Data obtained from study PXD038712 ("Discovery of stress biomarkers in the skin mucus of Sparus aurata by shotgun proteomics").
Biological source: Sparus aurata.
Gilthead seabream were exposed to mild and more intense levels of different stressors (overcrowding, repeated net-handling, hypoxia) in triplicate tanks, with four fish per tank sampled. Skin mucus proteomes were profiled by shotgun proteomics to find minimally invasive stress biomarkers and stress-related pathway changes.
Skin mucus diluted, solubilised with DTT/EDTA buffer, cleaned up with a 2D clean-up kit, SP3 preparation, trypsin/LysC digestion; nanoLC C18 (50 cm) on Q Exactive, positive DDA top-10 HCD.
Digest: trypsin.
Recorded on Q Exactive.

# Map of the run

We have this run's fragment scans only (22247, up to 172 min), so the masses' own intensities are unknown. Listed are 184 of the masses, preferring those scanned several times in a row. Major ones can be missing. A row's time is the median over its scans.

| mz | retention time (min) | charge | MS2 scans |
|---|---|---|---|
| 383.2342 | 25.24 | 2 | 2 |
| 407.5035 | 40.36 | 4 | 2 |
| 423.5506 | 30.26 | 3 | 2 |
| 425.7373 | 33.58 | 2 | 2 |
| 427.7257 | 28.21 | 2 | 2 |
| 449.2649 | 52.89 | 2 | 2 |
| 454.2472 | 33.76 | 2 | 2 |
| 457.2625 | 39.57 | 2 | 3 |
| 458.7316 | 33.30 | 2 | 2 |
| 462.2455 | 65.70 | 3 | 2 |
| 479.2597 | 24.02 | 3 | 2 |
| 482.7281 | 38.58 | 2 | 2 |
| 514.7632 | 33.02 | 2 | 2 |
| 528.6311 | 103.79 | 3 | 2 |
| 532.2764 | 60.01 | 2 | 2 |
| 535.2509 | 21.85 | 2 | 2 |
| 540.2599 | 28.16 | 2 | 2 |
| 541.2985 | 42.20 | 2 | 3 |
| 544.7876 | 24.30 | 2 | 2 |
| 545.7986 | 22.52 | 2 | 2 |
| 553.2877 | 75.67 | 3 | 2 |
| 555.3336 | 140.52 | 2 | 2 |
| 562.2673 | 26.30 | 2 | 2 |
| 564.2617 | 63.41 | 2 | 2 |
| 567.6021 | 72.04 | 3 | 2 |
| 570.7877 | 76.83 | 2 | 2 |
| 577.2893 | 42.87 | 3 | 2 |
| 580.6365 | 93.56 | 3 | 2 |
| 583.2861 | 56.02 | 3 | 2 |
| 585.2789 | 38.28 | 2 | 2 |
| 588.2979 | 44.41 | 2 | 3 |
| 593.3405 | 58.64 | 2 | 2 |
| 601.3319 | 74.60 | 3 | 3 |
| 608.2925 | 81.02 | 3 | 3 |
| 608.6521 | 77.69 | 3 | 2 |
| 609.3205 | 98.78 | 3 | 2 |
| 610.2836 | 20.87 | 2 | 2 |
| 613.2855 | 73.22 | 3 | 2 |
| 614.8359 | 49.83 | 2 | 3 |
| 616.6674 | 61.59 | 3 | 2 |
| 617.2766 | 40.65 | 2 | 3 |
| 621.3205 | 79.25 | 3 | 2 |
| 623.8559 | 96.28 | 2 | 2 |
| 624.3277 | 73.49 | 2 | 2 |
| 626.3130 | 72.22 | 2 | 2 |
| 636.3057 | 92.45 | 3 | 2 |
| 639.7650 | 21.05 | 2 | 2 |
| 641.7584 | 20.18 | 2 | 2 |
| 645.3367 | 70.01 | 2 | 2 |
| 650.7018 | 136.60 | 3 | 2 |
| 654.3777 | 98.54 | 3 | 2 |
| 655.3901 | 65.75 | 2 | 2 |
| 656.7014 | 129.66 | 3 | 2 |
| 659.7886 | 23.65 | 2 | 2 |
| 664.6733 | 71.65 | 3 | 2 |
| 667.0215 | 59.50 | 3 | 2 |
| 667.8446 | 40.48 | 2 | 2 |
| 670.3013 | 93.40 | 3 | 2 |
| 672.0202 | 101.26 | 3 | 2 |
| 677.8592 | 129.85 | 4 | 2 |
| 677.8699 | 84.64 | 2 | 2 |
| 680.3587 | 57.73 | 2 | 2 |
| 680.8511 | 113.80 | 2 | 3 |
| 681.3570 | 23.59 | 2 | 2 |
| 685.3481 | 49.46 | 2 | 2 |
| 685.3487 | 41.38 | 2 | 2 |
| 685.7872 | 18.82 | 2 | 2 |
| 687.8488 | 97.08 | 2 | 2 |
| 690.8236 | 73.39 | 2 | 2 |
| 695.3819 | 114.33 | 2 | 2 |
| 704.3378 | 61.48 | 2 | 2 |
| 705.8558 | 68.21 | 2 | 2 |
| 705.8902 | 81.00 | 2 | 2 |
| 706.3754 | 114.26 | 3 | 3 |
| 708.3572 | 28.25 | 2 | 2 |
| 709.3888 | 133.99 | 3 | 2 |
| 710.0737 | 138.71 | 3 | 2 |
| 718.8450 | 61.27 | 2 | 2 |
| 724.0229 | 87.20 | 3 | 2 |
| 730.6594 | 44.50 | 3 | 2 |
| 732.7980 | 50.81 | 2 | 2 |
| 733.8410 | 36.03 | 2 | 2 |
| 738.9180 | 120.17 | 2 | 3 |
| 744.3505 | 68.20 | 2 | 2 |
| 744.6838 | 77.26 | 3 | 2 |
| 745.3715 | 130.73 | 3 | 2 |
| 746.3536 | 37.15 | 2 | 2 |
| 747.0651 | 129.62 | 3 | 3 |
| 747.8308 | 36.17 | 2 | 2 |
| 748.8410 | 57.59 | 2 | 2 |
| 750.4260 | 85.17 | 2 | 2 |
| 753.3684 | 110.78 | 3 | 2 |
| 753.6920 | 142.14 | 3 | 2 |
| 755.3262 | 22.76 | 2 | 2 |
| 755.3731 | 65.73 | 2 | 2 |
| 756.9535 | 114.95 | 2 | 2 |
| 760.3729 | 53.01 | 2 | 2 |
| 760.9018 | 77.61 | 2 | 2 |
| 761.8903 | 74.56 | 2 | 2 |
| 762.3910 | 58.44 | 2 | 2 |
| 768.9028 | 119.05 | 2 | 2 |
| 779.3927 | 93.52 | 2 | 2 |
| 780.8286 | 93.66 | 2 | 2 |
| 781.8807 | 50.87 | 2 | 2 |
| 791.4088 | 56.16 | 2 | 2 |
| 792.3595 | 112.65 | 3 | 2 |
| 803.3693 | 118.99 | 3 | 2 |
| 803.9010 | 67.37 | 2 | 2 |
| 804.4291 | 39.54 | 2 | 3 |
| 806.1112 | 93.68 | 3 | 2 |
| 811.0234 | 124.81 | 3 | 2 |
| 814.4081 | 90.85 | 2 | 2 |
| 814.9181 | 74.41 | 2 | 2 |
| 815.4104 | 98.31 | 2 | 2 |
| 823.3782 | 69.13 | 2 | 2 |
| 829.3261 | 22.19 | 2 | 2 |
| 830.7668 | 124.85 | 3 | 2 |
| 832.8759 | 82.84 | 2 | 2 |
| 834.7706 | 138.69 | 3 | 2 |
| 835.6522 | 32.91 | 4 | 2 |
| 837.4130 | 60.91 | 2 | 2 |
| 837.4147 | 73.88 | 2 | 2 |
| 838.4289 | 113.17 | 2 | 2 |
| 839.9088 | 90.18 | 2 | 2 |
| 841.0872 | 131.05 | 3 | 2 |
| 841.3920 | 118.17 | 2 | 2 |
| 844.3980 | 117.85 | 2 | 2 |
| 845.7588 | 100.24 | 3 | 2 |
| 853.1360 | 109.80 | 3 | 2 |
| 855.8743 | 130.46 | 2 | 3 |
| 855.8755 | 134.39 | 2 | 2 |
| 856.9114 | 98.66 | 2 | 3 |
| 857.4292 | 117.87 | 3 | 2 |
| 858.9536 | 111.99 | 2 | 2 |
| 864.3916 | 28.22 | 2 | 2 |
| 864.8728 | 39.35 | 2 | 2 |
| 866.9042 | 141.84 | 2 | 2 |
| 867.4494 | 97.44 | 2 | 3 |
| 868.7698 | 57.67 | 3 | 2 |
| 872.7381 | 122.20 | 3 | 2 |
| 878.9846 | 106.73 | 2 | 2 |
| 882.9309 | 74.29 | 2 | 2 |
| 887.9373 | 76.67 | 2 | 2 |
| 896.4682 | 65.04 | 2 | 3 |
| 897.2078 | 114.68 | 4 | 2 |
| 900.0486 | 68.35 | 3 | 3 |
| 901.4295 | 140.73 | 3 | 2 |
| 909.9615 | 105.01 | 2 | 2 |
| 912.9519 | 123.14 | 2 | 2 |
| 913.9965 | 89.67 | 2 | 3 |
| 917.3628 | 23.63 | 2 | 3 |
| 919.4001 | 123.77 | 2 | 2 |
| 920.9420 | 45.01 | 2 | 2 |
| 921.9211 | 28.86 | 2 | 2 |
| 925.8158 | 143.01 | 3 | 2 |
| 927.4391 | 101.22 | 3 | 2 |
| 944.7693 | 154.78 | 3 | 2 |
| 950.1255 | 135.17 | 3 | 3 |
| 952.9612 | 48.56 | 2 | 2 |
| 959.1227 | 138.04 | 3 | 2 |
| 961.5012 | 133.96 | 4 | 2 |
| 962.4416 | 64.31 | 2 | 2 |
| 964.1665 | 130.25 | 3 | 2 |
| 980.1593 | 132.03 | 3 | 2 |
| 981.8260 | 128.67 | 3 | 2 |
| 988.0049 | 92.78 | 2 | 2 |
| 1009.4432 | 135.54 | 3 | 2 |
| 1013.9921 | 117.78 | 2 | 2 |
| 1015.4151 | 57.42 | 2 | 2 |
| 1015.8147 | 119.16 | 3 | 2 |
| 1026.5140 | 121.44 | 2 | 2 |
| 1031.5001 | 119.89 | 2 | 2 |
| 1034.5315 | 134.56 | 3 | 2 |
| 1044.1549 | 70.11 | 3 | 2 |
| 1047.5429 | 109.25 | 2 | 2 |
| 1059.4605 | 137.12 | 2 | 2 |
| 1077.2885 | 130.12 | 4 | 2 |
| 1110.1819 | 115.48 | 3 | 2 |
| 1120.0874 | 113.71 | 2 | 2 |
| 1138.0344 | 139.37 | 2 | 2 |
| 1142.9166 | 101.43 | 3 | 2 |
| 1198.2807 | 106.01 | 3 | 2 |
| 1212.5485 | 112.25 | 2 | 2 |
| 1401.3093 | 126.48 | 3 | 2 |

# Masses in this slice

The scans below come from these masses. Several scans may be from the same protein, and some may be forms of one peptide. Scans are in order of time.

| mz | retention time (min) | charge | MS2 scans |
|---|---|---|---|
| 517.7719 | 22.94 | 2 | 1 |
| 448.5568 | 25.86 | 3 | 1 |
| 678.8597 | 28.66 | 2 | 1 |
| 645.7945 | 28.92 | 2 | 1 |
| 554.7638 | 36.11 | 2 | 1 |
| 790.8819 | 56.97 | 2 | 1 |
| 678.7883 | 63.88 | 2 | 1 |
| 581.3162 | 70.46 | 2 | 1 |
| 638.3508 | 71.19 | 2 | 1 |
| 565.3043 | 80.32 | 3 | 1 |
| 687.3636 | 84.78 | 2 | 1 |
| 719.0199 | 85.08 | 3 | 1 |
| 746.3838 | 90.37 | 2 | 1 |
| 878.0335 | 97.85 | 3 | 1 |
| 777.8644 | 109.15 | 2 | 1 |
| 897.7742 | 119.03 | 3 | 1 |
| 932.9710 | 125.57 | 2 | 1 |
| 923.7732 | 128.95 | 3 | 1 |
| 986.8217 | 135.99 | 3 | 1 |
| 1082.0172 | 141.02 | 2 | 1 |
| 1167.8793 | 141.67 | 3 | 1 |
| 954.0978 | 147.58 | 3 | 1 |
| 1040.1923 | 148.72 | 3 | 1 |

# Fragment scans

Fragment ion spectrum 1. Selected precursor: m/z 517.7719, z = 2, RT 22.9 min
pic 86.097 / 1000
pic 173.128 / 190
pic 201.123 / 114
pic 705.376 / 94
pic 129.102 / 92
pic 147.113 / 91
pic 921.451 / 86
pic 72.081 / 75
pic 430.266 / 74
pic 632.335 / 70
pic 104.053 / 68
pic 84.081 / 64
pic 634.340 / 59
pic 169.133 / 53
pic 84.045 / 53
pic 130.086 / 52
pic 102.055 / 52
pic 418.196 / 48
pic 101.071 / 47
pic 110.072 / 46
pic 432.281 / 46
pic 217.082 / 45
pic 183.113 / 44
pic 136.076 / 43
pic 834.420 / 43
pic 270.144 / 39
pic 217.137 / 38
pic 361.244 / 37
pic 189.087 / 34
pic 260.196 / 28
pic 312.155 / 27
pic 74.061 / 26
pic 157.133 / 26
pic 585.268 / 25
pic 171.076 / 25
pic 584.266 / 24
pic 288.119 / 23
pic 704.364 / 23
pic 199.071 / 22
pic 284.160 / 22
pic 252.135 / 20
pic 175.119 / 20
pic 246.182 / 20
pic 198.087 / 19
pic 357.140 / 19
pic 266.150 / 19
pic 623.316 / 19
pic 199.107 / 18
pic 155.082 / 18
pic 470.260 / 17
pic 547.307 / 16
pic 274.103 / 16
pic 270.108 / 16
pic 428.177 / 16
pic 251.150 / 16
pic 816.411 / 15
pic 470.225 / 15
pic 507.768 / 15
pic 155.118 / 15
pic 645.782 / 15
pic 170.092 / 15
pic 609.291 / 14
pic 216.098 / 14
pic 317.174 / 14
What each peak is: 147.113 is y1 +K, 260.196 is y2 +L, 361.244 is y3 +T, 432.281 is y4 +A, 547.307 is y5 +D, 634.340 is y6 +S, 705.376 is y7 +A, 834.420 is y8 +E, 921.451 is y9 +S, 201.123 is b2 +IS, 129.102 is y1-18, 130.086 is y1-17, 816.411 is y8-18, 183.113 is b2-18, 312.155 is b3-18, 470.225 is b5-18, 173.128 is a2, 189.087 is SE-28 internal, 199.071 is SE-18 internal, 217.082 is SE internal, 270.108 is SEA-18 internal, 274.103 is ASD internal, 288.119 is SEA internal, 74.061 is immonium T, 84.045 is immonium E-18, 84.081 is immonium K-17, 86.097 is immonium L/I, 102.055 is immonium E
First choice: ISEASDATLK
Chance of being right: 0.99
Protein: ATP synthase subunit alpha (ATP5F1A, A0A671TQ15)

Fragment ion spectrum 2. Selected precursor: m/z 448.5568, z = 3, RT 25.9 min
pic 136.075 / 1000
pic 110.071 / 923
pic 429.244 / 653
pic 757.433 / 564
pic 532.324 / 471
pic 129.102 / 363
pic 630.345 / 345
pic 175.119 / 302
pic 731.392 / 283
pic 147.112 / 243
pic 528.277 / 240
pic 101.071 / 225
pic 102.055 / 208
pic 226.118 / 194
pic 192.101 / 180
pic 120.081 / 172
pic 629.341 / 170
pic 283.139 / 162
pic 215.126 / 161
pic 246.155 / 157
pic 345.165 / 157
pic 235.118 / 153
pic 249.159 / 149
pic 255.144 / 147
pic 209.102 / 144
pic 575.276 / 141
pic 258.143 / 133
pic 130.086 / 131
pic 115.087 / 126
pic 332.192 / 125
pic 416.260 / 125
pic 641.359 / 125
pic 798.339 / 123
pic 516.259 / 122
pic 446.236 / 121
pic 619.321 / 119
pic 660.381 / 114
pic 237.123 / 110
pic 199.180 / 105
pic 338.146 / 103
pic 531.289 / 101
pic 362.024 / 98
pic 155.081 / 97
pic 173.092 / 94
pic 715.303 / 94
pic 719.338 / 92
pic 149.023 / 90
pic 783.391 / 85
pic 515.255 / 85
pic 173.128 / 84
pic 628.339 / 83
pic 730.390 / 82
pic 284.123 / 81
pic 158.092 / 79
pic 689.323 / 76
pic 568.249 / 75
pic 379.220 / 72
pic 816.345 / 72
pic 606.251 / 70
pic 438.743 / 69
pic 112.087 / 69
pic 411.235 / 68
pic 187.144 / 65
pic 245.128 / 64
What each peak is: 147.112 is y1 +K, 332.192 is y3 +GQ, 429.244 is y4 +P, 215.126 is y4(2+), 209.102 is b2 +AH, 338.146 is b3 +E, 715.303 is b6 +FTE, 816.345 is b7 +T, 129.102 is y1-18, 130.086 is y1-17, 258.143 is y2-17, 411.235 is y4-18, 568.249 is b5-18, 798.339 is b7-18, 283.139 is PGQ internal, 101.071 is immonium Q, 102.055 is immonium E, 110.071 is immonium H, 120.081 is immonium F
First choice: AHEFTETVPGQK
Chance of being right: 0.99
Protein: Translation initiation factor eIF2B subunit gamma (EIF2B3, A0A671X990)

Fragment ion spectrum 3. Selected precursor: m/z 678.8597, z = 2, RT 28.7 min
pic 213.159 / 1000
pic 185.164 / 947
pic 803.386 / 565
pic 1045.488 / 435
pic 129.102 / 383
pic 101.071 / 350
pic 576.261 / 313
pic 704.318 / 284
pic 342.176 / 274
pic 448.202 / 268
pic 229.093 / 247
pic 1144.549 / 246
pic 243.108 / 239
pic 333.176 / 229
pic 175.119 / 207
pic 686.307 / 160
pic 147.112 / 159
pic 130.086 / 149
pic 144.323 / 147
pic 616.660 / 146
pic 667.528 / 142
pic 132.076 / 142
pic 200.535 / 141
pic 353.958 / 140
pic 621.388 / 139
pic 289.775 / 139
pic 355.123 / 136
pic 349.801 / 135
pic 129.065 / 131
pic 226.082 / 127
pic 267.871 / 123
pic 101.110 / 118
What each peak is: 147.112 is y1 +K, 333.176 is y3 +GE, 448.202 is y4 +D, 576.261 is y6 +GA, 704.318 is y7 +Q, 803.386 is y8 +V, 1045.488 is y10 +NQ, 1144.549 is y11 +V, 213.159 is b2 +IV, 129.102 is y1-18, 130.086 is y1-17, 686.307 is y7-18, 185.164 is a2, 129.065 is GA internal, 243.108 is NQ internal, 342.176 is VNQ internal, 101.071 is immonium Q
First choice: IVVNQVQGADGEK
Chance of being right: 0.99
Protein: Semaphorin-1A (sema4e, A0A671X677)

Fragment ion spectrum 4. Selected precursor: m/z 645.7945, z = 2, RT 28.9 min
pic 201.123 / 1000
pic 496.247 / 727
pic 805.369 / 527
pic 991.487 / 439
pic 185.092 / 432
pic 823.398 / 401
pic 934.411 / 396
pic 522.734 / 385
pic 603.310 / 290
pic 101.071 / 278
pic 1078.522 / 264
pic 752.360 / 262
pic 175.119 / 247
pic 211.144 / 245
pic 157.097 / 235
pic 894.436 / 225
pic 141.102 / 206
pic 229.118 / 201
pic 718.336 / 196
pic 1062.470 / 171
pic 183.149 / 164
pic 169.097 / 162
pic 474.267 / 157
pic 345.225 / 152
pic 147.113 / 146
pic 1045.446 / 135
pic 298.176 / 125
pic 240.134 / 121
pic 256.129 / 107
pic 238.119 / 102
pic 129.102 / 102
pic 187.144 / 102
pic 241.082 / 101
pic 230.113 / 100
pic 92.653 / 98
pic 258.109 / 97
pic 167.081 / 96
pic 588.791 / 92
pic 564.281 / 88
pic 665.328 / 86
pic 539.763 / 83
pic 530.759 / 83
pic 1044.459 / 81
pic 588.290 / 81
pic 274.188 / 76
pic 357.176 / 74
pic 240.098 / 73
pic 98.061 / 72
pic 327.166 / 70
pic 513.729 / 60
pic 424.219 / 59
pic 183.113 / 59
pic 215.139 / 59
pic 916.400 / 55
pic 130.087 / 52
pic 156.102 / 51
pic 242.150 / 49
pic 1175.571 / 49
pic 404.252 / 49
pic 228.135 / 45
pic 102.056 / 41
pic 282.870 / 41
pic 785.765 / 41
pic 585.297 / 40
What each peak is: 175.119 is y1 +R, 274.188 is y2 +V, 345.225 is y3 +A, 474.267 is y4 +E, 603.310 is y5 +E, 718.336 is y6 +D, 805.369 is y7 +S, 934.411 is y8 +E, 1062.470 is y9 +Q, 229.118 is b2 +DI, 357.176 is b3 +Q, 585.297 is y5-18, 916.400 is y8-18, 1044.459 is y9-18, 1045.446 is y9-17, 522.734 is y9-18(2+), 201.123 is a2, 101.071 is immonium Q, 102.056 is immonium E
First choice: DIQESDEEAVR
Chance of being right: 0.99
Protein: a variant or close relative of Proteasome 26S subunit, non-ATPase 11b (PSMD11, A0A671XNT5)

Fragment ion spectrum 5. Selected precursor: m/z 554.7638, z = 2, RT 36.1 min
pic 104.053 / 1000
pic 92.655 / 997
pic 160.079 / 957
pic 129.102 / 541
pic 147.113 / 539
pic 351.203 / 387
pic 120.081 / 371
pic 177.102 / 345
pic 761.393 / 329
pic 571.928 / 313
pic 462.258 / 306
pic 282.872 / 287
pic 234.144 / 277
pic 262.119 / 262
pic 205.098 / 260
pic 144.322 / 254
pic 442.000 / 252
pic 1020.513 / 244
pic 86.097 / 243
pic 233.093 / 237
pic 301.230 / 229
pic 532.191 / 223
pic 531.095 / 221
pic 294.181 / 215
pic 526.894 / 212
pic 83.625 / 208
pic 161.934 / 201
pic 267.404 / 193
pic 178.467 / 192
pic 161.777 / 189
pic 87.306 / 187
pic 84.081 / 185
What each peak is: 147.113 is y1 +K, 234.144 is y2 +S, 462.258 is y4 +DL, 761.393 is y7 +AEV, 233.093 is b2 +MT, 129.102 is y1-18, 205.098 is a2, 84.081 is immonium K-17, 86.097 is immonium L/I, 104.053 is immonium M
First choice: MTDAEVDLSK
Chance of being right: 0.99
Protein: Dimethylarginine dimethylaminohydrolase 1 (DDAH1, A0A671Y2H0)

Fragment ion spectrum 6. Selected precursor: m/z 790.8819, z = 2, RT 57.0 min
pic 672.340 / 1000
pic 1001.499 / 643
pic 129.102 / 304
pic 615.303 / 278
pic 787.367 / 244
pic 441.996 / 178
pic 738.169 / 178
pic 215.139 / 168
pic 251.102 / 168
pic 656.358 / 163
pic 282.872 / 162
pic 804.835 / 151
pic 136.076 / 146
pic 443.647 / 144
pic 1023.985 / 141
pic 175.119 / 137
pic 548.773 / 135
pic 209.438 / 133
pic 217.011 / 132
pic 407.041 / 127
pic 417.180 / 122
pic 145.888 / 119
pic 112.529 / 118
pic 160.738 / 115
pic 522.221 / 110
What each peak is: 175.119 is y1 +R, 672.340 is y6, 787.367 is y7 +D, 1001.499 is y9 +TL, 251.102 is b2 +YS, 215.139 is IT internal, 136.076 is immonium Y
First choice: YSSEITLDPNTANR
Chance of being right: 0.90
Protein: Tripartite motif-containing protein 16-like (A0A671WYP4)

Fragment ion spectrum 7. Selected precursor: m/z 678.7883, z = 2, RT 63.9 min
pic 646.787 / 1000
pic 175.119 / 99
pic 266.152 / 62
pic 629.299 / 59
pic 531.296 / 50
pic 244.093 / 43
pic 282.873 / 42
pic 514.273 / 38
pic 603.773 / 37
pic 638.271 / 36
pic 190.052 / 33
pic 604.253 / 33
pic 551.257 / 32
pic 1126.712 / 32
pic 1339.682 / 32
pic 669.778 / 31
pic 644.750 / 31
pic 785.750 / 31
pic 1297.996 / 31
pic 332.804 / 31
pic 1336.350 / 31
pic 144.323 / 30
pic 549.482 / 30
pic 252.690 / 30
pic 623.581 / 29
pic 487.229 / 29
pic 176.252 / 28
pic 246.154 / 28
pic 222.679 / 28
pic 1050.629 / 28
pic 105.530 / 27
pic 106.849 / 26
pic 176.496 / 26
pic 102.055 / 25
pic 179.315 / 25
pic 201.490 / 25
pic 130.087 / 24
What each peak is: -
First choice: no confident match

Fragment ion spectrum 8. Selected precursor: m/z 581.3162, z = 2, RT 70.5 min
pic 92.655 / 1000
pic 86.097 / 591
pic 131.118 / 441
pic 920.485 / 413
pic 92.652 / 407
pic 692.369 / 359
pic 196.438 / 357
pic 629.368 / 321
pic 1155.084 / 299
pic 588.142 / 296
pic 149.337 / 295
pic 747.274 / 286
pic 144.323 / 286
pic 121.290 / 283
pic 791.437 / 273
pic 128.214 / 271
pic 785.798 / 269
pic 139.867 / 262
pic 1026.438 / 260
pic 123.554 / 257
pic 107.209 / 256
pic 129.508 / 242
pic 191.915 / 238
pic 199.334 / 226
What each peak is: 692.369 is y6, 791.437 is y7 +V, 920.485 is y8 +E, 86.097 is immonium L/I
First choice: LQEVFGEAIR
Chance of being right: 0.90
Protein: Arginine--tRNA ligase, cytoplasmic (RARS1, A0A671U902)

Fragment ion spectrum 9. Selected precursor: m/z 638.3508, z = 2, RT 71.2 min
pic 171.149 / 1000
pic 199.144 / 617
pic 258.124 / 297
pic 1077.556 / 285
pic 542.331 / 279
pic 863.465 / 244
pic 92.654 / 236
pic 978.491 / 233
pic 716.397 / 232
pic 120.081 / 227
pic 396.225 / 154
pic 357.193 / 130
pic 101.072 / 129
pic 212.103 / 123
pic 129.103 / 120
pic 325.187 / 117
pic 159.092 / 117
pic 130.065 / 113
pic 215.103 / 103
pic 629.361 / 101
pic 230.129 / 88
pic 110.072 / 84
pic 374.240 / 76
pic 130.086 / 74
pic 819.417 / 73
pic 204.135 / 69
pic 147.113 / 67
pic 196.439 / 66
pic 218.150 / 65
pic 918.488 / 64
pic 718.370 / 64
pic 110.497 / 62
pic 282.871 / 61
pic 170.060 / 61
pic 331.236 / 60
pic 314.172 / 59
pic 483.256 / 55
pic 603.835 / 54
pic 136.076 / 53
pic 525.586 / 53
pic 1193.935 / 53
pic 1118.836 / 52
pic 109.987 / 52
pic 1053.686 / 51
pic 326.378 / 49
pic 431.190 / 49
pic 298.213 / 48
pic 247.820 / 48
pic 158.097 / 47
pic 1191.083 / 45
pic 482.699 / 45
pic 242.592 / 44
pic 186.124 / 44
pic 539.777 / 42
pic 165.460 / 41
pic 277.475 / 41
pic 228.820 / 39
What each peak is: 147.113 is y1 +K, 218.150 is y2 +A, 331.236 is y3 +I, 542.331 is y5 +PN, 629.361 is y6 +S, 716.397 is y7 +S, 863.465 is y8 +F, 978.491 is y9 +D, 1077.556 is y10 +V, 199.144 is b2 +VV, 298.213 is b3 +V, 129.103 is y1-18, 130.086 is y1-17, 171.149 is a2, 212.103 is PN internal, 215.103 is VD internal, 314.172 is VVD internal, 325.187 is PNI internal, 396.225 is PNIA internal, 120.081 is immonium F
First choice: VVVDFSSPNIAK
Chance of being right: 0.99
Protein: Arginine--tRNA ligase, cytoplasmic (RARS1, A0A671U902)

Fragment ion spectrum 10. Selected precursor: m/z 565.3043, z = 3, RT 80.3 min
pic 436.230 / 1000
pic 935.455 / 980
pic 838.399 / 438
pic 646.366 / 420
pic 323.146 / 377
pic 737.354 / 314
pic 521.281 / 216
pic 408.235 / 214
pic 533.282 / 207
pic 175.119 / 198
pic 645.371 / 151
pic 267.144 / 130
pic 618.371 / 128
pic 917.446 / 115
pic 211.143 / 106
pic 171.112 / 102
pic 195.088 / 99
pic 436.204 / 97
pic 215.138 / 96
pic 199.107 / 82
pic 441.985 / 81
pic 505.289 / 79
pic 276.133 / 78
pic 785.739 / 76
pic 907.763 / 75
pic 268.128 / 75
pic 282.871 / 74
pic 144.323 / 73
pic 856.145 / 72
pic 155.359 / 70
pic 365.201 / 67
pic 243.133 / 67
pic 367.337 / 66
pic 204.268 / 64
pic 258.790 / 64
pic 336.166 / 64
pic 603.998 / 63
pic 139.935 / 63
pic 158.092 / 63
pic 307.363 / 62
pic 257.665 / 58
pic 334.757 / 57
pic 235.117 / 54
What each peak is: -
First choice: unidentified

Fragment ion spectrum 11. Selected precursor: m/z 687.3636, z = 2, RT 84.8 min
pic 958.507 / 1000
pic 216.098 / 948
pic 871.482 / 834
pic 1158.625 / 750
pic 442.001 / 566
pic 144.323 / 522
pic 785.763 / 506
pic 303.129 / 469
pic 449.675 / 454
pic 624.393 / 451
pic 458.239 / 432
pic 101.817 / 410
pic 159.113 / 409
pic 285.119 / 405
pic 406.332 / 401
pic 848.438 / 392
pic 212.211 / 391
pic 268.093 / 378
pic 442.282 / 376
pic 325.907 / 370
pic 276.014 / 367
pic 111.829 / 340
What each peak is: 442.282 is y4, 871.482 is y8, 958.507 is y9 +S, 1158.625 is y11 +SL, 216.098 is b2 +SQ, 303.129 is b3 +S, 285.119 is b3-18
First choice: SQSLSALMNGPIR
Chance of being right: 0.90
Protein: Carboxypeptidase (SCPEP1, A0A671UCM1)

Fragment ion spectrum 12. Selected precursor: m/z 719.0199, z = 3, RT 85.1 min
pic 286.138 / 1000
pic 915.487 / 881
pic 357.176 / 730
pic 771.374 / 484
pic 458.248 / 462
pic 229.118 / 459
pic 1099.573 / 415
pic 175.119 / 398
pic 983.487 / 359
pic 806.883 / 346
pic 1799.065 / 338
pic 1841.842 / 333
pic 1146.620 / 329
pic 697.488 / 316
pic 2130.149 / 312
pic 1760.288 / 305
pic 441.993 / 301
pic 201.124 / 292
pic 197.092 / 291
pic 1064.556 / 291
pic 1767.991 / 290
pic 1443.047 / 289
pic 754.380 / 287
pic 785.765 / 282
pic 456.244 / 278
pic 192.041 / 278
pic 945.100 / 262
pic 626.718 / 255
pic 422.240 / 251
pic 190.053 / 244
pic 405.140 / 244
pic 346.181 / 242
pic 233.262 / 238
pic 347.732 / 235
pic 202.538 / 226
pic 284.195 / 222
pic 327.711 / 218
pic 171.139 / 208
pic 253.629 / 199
What each peak is: 175.119 is y1 +R, 915.487 is y9, 458.248 is y9(2+), 1099.573 is y11 +PS, 771.374 is y16(2+), 806.883 is y17(2+) +A, 286.138 is b3 +[Acetyl]-ATA, 357.176 is b4 +A, 456.244 is b5 +V, 197.092 is b2-18
First choice: [Acetyl]-ATAAVSAPAGC[Carbamidomethyl]GPSPGSGTELVR
Chance of being right: 0.90
Protein: Mitogen-activated protein kinase (MAPK1, A0A671U9D9)

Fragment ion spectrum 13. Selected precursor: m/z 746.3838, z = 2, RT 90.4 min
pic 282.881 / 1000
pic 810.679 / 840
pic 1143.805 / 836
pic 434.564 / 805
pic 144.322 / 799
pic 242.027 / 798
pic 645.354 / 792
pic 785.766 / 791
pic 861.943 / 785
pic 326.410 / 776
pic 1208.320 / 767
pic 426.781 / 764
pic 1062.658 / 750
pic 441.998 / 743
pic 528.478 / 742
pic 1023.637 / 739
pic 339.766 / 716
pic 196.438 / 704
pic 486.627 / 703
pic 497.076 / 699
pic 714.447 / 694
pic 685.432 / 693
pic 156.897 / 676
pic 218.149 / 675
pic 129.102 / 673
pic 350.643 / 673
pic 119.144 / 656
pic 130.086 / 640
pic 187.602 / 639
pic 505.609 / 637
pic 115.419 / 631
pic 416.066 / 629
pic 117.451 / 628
What each peak is: 645.354 is y6, 129.102 is y1-18, 130.086 is y1-17
First choice: KHTMSYVDPKTGK
Chance of being right: 0.60
Protein: Succinate dehydrogenase [ubiquinone] flavoprotein subunit, mitochondrial (SDHA, A0A0F6MX15), if the peptide is right

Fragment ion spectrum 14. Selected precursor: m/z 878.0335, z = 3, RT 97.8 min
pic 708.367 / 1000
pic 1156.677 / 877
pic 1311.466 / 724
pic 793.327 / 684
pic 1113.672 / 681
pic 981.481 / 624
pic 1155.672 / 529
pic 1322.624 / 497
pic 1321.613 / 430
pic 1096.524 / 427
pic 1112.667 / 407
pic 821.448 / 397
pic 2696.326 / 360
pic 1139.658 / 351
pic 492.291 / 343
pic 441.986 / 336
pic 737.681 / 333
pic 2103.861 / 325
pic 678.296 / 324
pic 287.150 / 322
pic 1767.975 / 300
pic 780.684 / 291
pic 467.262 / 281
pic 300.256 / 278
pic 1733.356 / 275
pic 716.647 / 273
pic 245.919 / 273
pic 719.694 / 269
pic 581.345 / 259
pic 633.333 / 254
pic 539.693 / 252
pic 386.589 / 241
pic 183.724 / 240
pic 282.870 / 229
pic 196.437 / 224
What each peak is: 492.291 is y4, 708.367 is y6 +SE, 821.448 is y7 +I, 981.481 is y8 +C[Carbamidomethyl], 1321.613 is y11 +PEN, 678.296 is b5, 793.327 is b6 +D, 1311.466 is b10, 287.150 is b2-17, 1322.624 is y11+i
First choice: FRC[Carbamidomethyl]DVDC[Carbamidomethyl]QDDPENC[Carbamidomethyl]ISEGLFR
Chance of being right: 0.90
Protein: Alpha-galactosidase (NAGA, A0A671TUY4)

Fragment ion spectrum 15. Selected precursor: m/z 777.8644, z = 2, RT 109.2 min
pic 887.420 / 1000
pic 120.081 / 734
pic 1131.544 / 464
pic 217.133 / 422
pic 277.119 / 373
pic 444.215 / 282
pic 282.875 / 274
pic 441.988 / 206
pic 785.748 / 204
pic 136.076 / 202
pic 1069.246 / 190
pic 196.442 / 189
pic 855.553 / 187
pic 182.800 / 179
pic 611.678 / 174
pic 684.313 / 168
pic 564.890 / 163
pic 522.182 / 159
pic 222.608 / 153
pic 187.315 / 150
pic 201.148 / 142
What each peak is: 887.420 is y8, 444.215 is y8(2+), 1131.544 is y10 +PF, 277.119 is b2 +FE, 120.081 is immonium F
First choice: FEFPFPSAEEAQR
Chance of being right: 0.90
Protein: Coiled-coil and C2 domain-containing protein 1B (CC2D1A, A0A671TIV2)

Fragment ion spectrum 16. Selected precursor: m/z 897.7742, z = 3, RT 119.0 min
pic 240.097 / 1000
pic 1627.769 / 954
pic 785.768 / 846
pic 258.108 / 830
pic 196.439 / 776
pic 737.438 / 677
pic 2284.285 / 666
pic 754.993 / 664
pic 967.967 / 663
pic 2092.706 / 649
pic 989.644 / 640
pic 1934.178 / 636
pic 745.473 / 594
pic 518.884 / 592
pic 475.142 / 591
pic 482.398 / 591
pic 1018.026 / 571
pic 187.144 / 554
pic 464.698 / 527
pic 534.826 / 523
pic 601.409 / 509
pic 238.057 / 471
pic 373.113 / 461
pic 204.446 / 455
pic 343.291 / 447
What each peak is: 1627.769 is y14, 967.967 is y17(2+) +GIH, 258.108 is b2 +EQ, 240.097 is b2-18
First choice: EQLDGTIGIHPTC[Carbamidomethyl]AEIFTTMEVTK
Chance of being right: 0.60
Protein: thioredoxin-disulfide reductase (NADPH) (TXNRD3, A0A671V0E3), if the peptide is right

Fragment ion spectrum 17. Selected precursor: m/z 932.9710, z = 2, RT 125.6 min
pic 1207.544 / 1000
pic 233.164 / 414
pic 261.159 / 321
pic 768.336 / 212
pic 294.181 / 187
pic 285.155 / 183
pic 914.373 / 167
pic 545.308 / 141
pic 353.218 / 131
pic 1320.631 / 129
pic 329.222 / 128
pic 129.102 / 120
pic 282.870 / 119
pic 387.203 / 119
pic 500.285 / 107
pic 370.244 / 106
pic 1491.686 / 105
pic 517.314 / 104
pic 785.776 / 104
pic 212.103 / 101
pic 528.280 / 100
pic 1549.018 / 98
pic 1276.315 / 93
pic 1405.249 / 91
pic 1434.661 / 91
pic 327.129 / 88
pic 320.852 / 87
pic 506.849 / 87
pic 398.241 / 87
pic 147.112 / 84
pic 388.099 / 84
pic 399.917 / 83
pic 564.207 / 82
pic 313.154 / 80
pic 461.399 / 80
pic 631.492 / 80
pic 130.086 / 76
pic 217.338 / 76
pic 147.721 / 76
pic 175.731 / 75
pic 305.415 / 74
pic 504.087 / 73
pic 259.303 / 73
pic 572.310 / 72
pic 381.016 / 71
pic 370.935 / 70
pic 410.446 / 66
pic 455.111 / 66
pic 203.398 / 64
What each peak is: 147.112 is y1 +K, 294.181 is y2 +F, 768.336 is y6, 1207.544 is y10, 1320.631 is y11 +L, 1434.661 is y12 +N, 1491.686 is y13 +G, 261.159 is b2 +LF, 545.308 is b5 +IGN, 129.102 is y1-18, 130.086 is y1-17, 528.280 is b5-17, 233.164 is a2, 517.314 is a5, 212.103 is PN internal, 285.155 is IGN internal, 327.129 is PND internal, 398.241 is IGNL internal
First choice: LFIGNLPNDITEEDFK
Chance of being right: 0.99
Protein: Splicing factor proline/glutamine-rich (sfpq, A0A671YVS8)

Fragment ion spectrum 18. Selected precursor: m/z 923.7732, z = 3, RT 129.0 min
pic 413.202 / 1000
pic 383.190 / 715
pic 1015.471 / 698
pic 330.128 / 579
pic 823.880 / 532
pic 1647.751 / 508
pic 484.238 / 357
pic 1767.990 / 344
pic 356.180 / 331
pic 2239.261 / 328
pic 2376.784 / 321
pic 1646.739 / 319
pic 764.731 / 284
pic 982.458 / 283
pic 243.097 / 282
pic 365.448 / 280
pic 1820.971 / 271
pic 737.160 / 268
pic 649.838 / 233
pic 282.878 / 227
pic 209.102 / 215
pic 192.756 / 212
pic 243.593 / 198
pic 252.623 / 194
What each peak is: 1646.739 is y13, 823.880 is y13(2+), 243.097 is b2 +[Acetyl]-AE, 356.180 is b3 +L, 413.202 is b4 +G, 484.238 is b5 +A, 383.190 is PLGD internal, 1647.751 is y13+i
First choice: [Acetyl]-AELGAGSLPLGDPAFNYQEHELNER
Chance of being right: 0.60
Protein: RAN binding protein 10 (RANBP10, A0A671UW43), if the peptide is right

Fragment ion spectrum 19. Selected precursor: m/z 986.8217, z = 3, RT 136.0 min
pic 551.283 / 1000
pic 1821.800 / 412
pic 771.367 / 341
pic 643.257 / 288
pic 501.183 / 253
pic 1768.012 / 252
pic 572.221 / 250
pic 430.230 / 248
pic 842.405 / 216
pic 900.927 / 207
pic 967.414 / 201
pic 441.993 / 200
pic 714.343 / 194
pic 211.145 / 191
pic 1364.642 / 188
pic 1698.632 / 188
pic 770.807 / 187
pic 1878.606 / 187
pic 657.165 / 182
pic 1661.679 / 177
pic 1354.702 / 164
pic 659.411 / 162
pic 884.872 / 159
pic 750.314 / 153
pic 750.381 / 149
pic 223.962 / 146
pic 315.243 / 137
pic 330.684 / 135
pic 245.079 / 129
What each peak is: 551.283 is y5, 714.343 is y6 +Y, 771.367 is y7 +G, 842.405 is y8 +A, 430.230 is b5
First choice: LASSAPVWQQDSSAVTVVMASAGYPGSYK at M+1
Chance of being right: 0.60
Protein: Trifunctional purine biosynthetic protein adenosine-3 (GART, A0A671XRT1), if the peptide is right

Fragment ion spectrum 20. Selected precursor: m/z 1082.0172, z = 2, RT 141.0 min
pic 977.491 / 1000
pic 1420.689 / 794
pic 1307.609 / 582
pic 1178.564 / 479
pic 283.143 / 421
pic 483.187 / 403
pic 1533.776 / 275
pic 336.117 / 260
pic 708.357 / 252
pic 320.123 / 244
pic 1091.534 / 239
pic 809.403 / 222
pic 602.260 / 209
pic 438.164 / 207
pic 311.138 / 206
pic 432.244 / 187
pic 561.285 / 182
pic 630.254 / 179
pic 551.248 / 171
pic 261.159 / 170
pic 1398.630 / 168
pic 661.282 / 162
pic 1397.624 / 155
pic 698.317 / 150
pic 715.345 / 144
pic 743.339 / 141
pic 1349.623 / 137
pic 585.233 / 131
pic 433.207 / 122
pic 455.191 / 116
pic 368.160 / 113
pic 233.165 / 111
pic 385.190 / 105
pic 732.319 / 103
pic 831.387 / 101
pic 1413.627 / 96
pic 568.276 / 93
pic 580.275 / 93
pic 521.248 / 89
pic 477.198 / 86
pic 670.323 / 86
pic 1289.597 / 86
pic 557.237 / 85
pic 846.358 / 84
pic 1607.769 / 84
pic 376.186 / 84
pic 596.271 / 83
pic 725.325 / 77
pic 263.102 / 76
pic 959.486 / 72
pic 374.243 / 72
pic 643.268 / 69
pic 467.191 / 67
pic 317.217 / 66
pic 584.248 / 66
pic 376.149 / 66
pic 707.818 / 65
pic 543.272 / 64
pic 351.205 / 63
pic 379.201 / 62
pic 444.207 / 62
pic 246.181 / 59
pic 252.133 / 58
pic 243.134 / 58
What each peak is: 246.181 is y2 +VK, 317.217 is y3 +A, 432.244 is y4 +D, 561.285 is y5 +E, 708.357 is y6 +F, 809.403 is y7 +T, 977.491 is y9 +PA, 1091.534 is y10 +N, 1178.564 is y11 +S, 1307.609 is y12 +E, 1420.689 is y13 +L, 1533.776 is y14 +I, 311.138 is b2 +FY, 368.160 is b3 +G, 483.187 is b4 +D, 630.254 is b5 +F, 743.339 is b6 +I, 543.272 is y5-18, 959.486 is y9-18, 1289.597 is y12-18, 725.325 is b6-18, 283.143 is a2, 455.191 is a4, 602.260 is a5, 715.345 is a6, 233.165 is FI-28 internal, 243.134 is LE internal, 261.159 is FI internal, 263.102 is DF internal, 320.123 is GDF internal, 336.117 is YGD internal, 374.243 is FIL internal, 376.186 is DFI internal, 433.207 is GDFI internal, 444.207 is LESN internal, 661.282 is PATFED internal
First choice: FYGDFILESNPATFEDAVK
Chance of being right: 0.99
Protein: Neoverrucotoxin subunit beta-like (LOC115571480, A0A671Y352)

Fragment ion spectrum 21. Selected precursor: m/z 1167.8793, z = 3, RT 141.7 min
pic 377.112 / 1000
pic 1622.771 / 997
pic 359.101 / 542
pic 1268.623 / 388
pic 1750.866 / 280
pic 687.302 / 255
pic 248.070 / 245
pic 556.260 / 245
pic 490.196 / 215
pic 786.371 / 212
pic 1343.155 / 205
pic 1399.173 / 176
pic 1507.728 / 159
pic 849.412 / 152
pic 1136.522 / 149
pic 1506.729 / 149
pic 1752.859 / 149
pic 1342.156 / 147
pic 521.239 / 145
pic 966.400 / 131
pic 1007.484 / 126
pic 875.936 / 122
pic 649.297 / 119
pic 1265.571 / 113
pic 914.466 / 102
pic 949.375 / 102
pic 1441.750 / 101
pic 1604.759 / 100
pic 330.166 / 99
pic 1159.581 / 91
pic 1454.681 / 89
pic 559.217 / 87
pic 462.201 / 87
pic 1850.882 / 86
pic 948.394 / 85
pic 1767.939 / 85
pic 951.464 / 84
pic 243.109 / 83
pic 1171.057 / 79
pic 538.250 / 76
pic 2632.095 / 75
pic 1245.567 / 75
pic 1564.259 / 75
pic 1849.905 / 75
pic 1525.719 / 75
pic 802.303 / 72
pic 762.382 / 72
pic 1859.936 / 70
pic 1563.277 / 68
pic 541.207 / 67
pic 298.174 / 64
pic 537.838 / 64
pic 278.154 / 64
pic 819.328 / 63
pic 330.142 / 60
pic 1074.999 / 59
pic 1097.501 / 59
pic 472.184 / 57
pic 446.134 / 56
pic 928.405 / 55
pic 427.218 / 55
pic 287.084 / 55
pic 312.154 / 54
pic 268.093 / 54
What each peak is: 278.154 is y2 +MK, 521.239 is y4 +NE, 649.297 is y5 +Q, 762.382 is y6 +L, 849.412 is y7 +S, 1007.484 is y9 +GT, 1136.522 is y10 +E, 1265.571 is y11 +E, 1525.719 is y13 +FL, 1622.771 is y14 +P, 1750.866 is y15 +K, 875.936 is y15(2+), 1268.623 is y22(2+), 1342.156 is y23(2+) +F, 1399.173 is y24(2+) +N, 1506.729 is y26(2+) +SQ, 1563.277 is y27(2+) +L, 248.070 is b2 +C[Carbamidomethyl]S, 377.112 is b3 +E, 490.196 is b4 +L, 819.328 is b7 +SQN, 966.400 is b8 +F, 1604.759 is y14-18, 1454.681 is y25-17(2+), 359.101 is b3-18, 472.184 is b4-18, 559.217 is b5-18, 802.303 is b7-17, 948.394 is b8-18, 949.375 is b8-17, 1245.567 is b11-18, 462.201 is a4, 243.109 is QN internal, 298.174 is PVT internal, 312.154 is SEL-18 internal, 330.142 is SQN internal, 330.166 is SEL internal, 427.218 is PVTE internal, 556.260 is PVTEE internal, 687.302 is PVTEEM internal
First choice: C[Carbamidomethyl]SELSQNFPVTEEMVKPFLEEGTSLQNEMK
Chance of being right: 0.99
Protein: Si:dkey-17e16.9 (LOC115573718, A0A671WXM6)

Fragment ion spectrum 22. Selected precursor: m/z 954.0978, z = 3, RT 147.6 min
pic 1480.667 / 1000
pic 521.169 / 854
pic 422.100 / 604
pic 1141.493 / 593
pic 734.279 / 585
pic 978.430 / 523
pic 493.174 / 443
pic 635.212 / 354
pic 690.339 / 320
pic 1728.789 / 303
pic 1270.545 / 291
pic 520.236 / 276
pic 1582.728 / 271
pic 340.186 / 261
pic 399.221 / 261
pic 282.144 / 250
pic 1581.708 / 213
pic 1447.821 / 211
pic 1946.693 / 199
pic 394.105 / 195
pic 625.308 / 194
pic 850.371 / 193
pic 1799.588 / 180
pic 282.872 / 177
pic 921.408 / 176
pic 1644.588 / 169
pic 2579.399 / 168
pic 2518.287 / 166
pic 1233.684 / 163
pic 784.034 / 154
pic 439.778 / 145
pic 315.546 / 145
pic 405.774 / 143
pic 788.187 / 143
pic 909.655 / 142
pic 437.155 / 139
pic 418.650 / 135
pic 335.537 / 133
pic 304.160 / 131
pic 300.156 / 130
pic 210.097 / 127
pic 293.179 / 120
What each peak is: 304.160 is y2 +ER, 520.236 is y4 +SE, 690.339 is y6 +GL, 850.371 is y7 +C[Carbamidomethyl], 921.408 is y8 +A, 978.430 is y9 +G, 1141.493 is y10 +Y, 1270.545 is y11 +E, 1480.667 is y13 +PL, 1581.708 is y14 +T, 1728.789 is y15 +F, 422.100 is b3 +C[Pyro-carbamidomethyl]DY, 521.169 is b4 +V, 635.212 is b5 +N, 734.279 is b6 +V, 394.105 is a3, 493.174 is a4, 282.144 is PTT-18 internal, 300.156 is PTT internal, 340.186 is PLE internal, 399.221 is VPTT internal
First choice: C[Pyro-carbamidomethyl]DYVNVPTTVFTPLEYGAC[Carbamidomethyl]GLSEER
Chance of being right: 0.70
Protein: thioredoxin-disulfide reductase (NADPH) (TXNRD3, A0A671V0E3), if the peptide is right

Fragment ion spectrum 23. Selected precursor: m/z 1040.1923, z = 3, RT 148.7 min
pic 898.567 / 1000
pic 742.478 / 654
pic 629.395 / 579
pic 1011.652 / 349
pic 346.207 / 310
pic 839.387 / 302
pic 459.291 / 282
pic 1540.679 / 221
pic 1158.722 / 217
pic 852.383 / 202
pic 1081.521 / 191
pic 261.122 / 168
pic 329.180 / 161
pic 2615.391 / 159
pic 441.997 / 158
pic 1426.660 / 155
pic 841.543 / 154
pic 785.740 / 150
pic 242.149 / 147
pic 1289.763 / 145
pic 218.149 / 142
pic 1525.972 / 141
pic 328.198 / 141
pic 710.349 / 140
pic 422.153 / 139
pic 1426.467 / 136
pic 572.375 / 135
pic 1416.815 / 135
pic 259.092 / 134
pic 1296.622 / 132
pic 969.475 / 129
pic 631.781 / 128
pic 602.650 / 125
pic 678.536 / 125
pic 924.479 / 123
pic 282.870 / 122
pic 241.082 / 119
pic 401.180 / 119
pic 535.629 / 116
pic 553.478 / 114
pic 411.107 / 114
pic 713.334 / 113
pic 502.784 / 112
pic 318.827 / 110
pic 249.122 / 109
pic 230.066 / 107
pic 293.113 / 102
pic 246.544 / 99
What each peak is: 218.149 is y2 +AK, 346.207 is y3 +Q, 459.291 is y4 +L, 572.375 is y5 +L, 629.395 is y6 +G, 742.478 is y7 +I, 841.543 is y8 +V, 898.567 is y9 +G, 1011.652 is y10 +L, 1158.722 is y11 +F, 1416.815 is y13 +EE, 261.122 is b2 +[Acetyl]-AF, 710.349 is b6, 839.387 is b7 +E, 1081.521 is b9 +LE, 1296.622 is b11 +SQ, 713.334 is b12(2+) +E, 328.198 is y3-18, 329.180 is y3-17, 401.180 is b4-18, 241.082 is EE-18 internal, 242.149 is LQ internal, 249.122 is FT internal, 259.092 is EE internal, 293.113 is YE internal, 422.153 is YEE internal
First choice: [Acetyl]-AFTGKYELESQENYEEFLGVIGLLQAK
Chance of being right: 0.99
Protein: Fatty acid binding protein 6 (FABP6, A0A671UIH7)

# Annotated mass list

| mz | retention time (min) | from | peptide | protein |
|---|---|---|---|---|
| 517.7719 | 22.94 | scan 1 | ISEASDATLK | ATP5F1A |
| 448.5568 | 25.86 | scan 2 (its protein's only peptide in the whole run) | AHEFTETVPGQK | EIF2B3 (rests on one peptide) |
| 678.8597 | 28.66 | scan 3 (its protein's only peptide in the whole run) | IVVNQVQGADGEK | sema4e (rests on one peptide) |
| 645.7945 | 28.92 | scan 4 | DIQESDEEAVR | a variant or close relative of PSMD11 |
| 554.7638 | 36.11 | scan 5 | MTDAEVDLSK | DDAH1 |
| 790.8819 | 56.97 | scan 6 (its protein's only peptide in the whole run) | YSSEITLDPNTANR | Tripartite motif-containing protein 16-like (A0A671WYP4) (rests on one peptide) |
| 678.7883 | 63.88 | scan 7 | unlabelled | - |
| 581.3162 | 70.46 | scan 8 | LQEVFGEAIR | RARS1 |
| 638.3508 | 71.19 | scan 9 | VVVDFSSPNIAK | RARS1 |
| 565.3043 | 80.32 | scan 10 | unlabelled | - |
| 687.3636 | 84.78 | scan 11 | SQSLSALMNGPIR | SCPEP1 |
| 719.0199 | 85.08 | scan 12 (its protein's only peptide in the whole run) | [Acetyl]-ATAAVSAPAGC[Carbamidomethyl]GPSPGSGTELVR | MAPK1 (rests on one peptide) |
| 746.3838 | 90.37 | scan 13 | KHTMSYVDPKTGK (uncertain) | SDHA, if the peptide is right |
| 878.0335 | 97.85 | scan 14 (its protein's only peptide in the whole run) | FRC[Carbamidomethyl]DVDC[Carbamidomethyl]QDDPENC[Carbamidomethyl]ISEGLFR | NAGA (rests on one peptide) |
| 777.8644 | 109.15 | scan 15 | FEFPFPSAEEAQR | CC2D1A |
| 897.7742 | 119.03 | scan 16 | EQLDGTIGIHPTC[Carbamidomethyl]AEIFTTMEVTK (uncertain) | TXNRD3, if the peptide is right |
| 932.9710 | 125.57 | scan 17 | LFIGNLPNDITEEDFK | sfpq |
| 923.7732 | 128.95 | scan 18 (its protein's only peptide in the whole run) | [Acetyl]-AELGAGSLPLGDPAFNYQEHELNER (uncertain) | RANBP10, if the peptide is right (rests on one peptide) |
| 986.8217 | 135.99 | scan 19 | LASSAPVWQQDSSAVTVVMASAGYPGSYK at M+1 (uncertain) | GART, if the peptide is right |
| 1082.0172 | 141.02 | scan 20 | FYGDFILESNPATFEDAVK | Neoverrucotoxin subunit beta-like (A0A671Y352) |
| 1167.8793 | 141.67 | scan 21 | C[Carbamidomethyl]SELSQNFPVTEEMVKPFLEEGTSLQNEMK | Si:dkey-17e16.9 (A0A671WXM6) |
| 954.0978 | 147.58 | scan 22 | C[Pyro-carbamidomethyl]DYVNVPTTVFTPLEYGAC[Carbamidomethyl]GLSEER (uncertain) | TXNRD3, if the peptide is right |
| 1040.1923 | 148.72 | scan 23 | [Acetyl]-AFTGKYELESQENYEEFLGVIGLLQAK | FABP6 |

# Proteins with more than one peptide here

- Scans 8 and 9: 2 peptides of Arginine--tRNA ligase, cytoplasmic (RARS1, A0A671U902). These scans cover residues 88-97 and 202-213 of its 668 residues.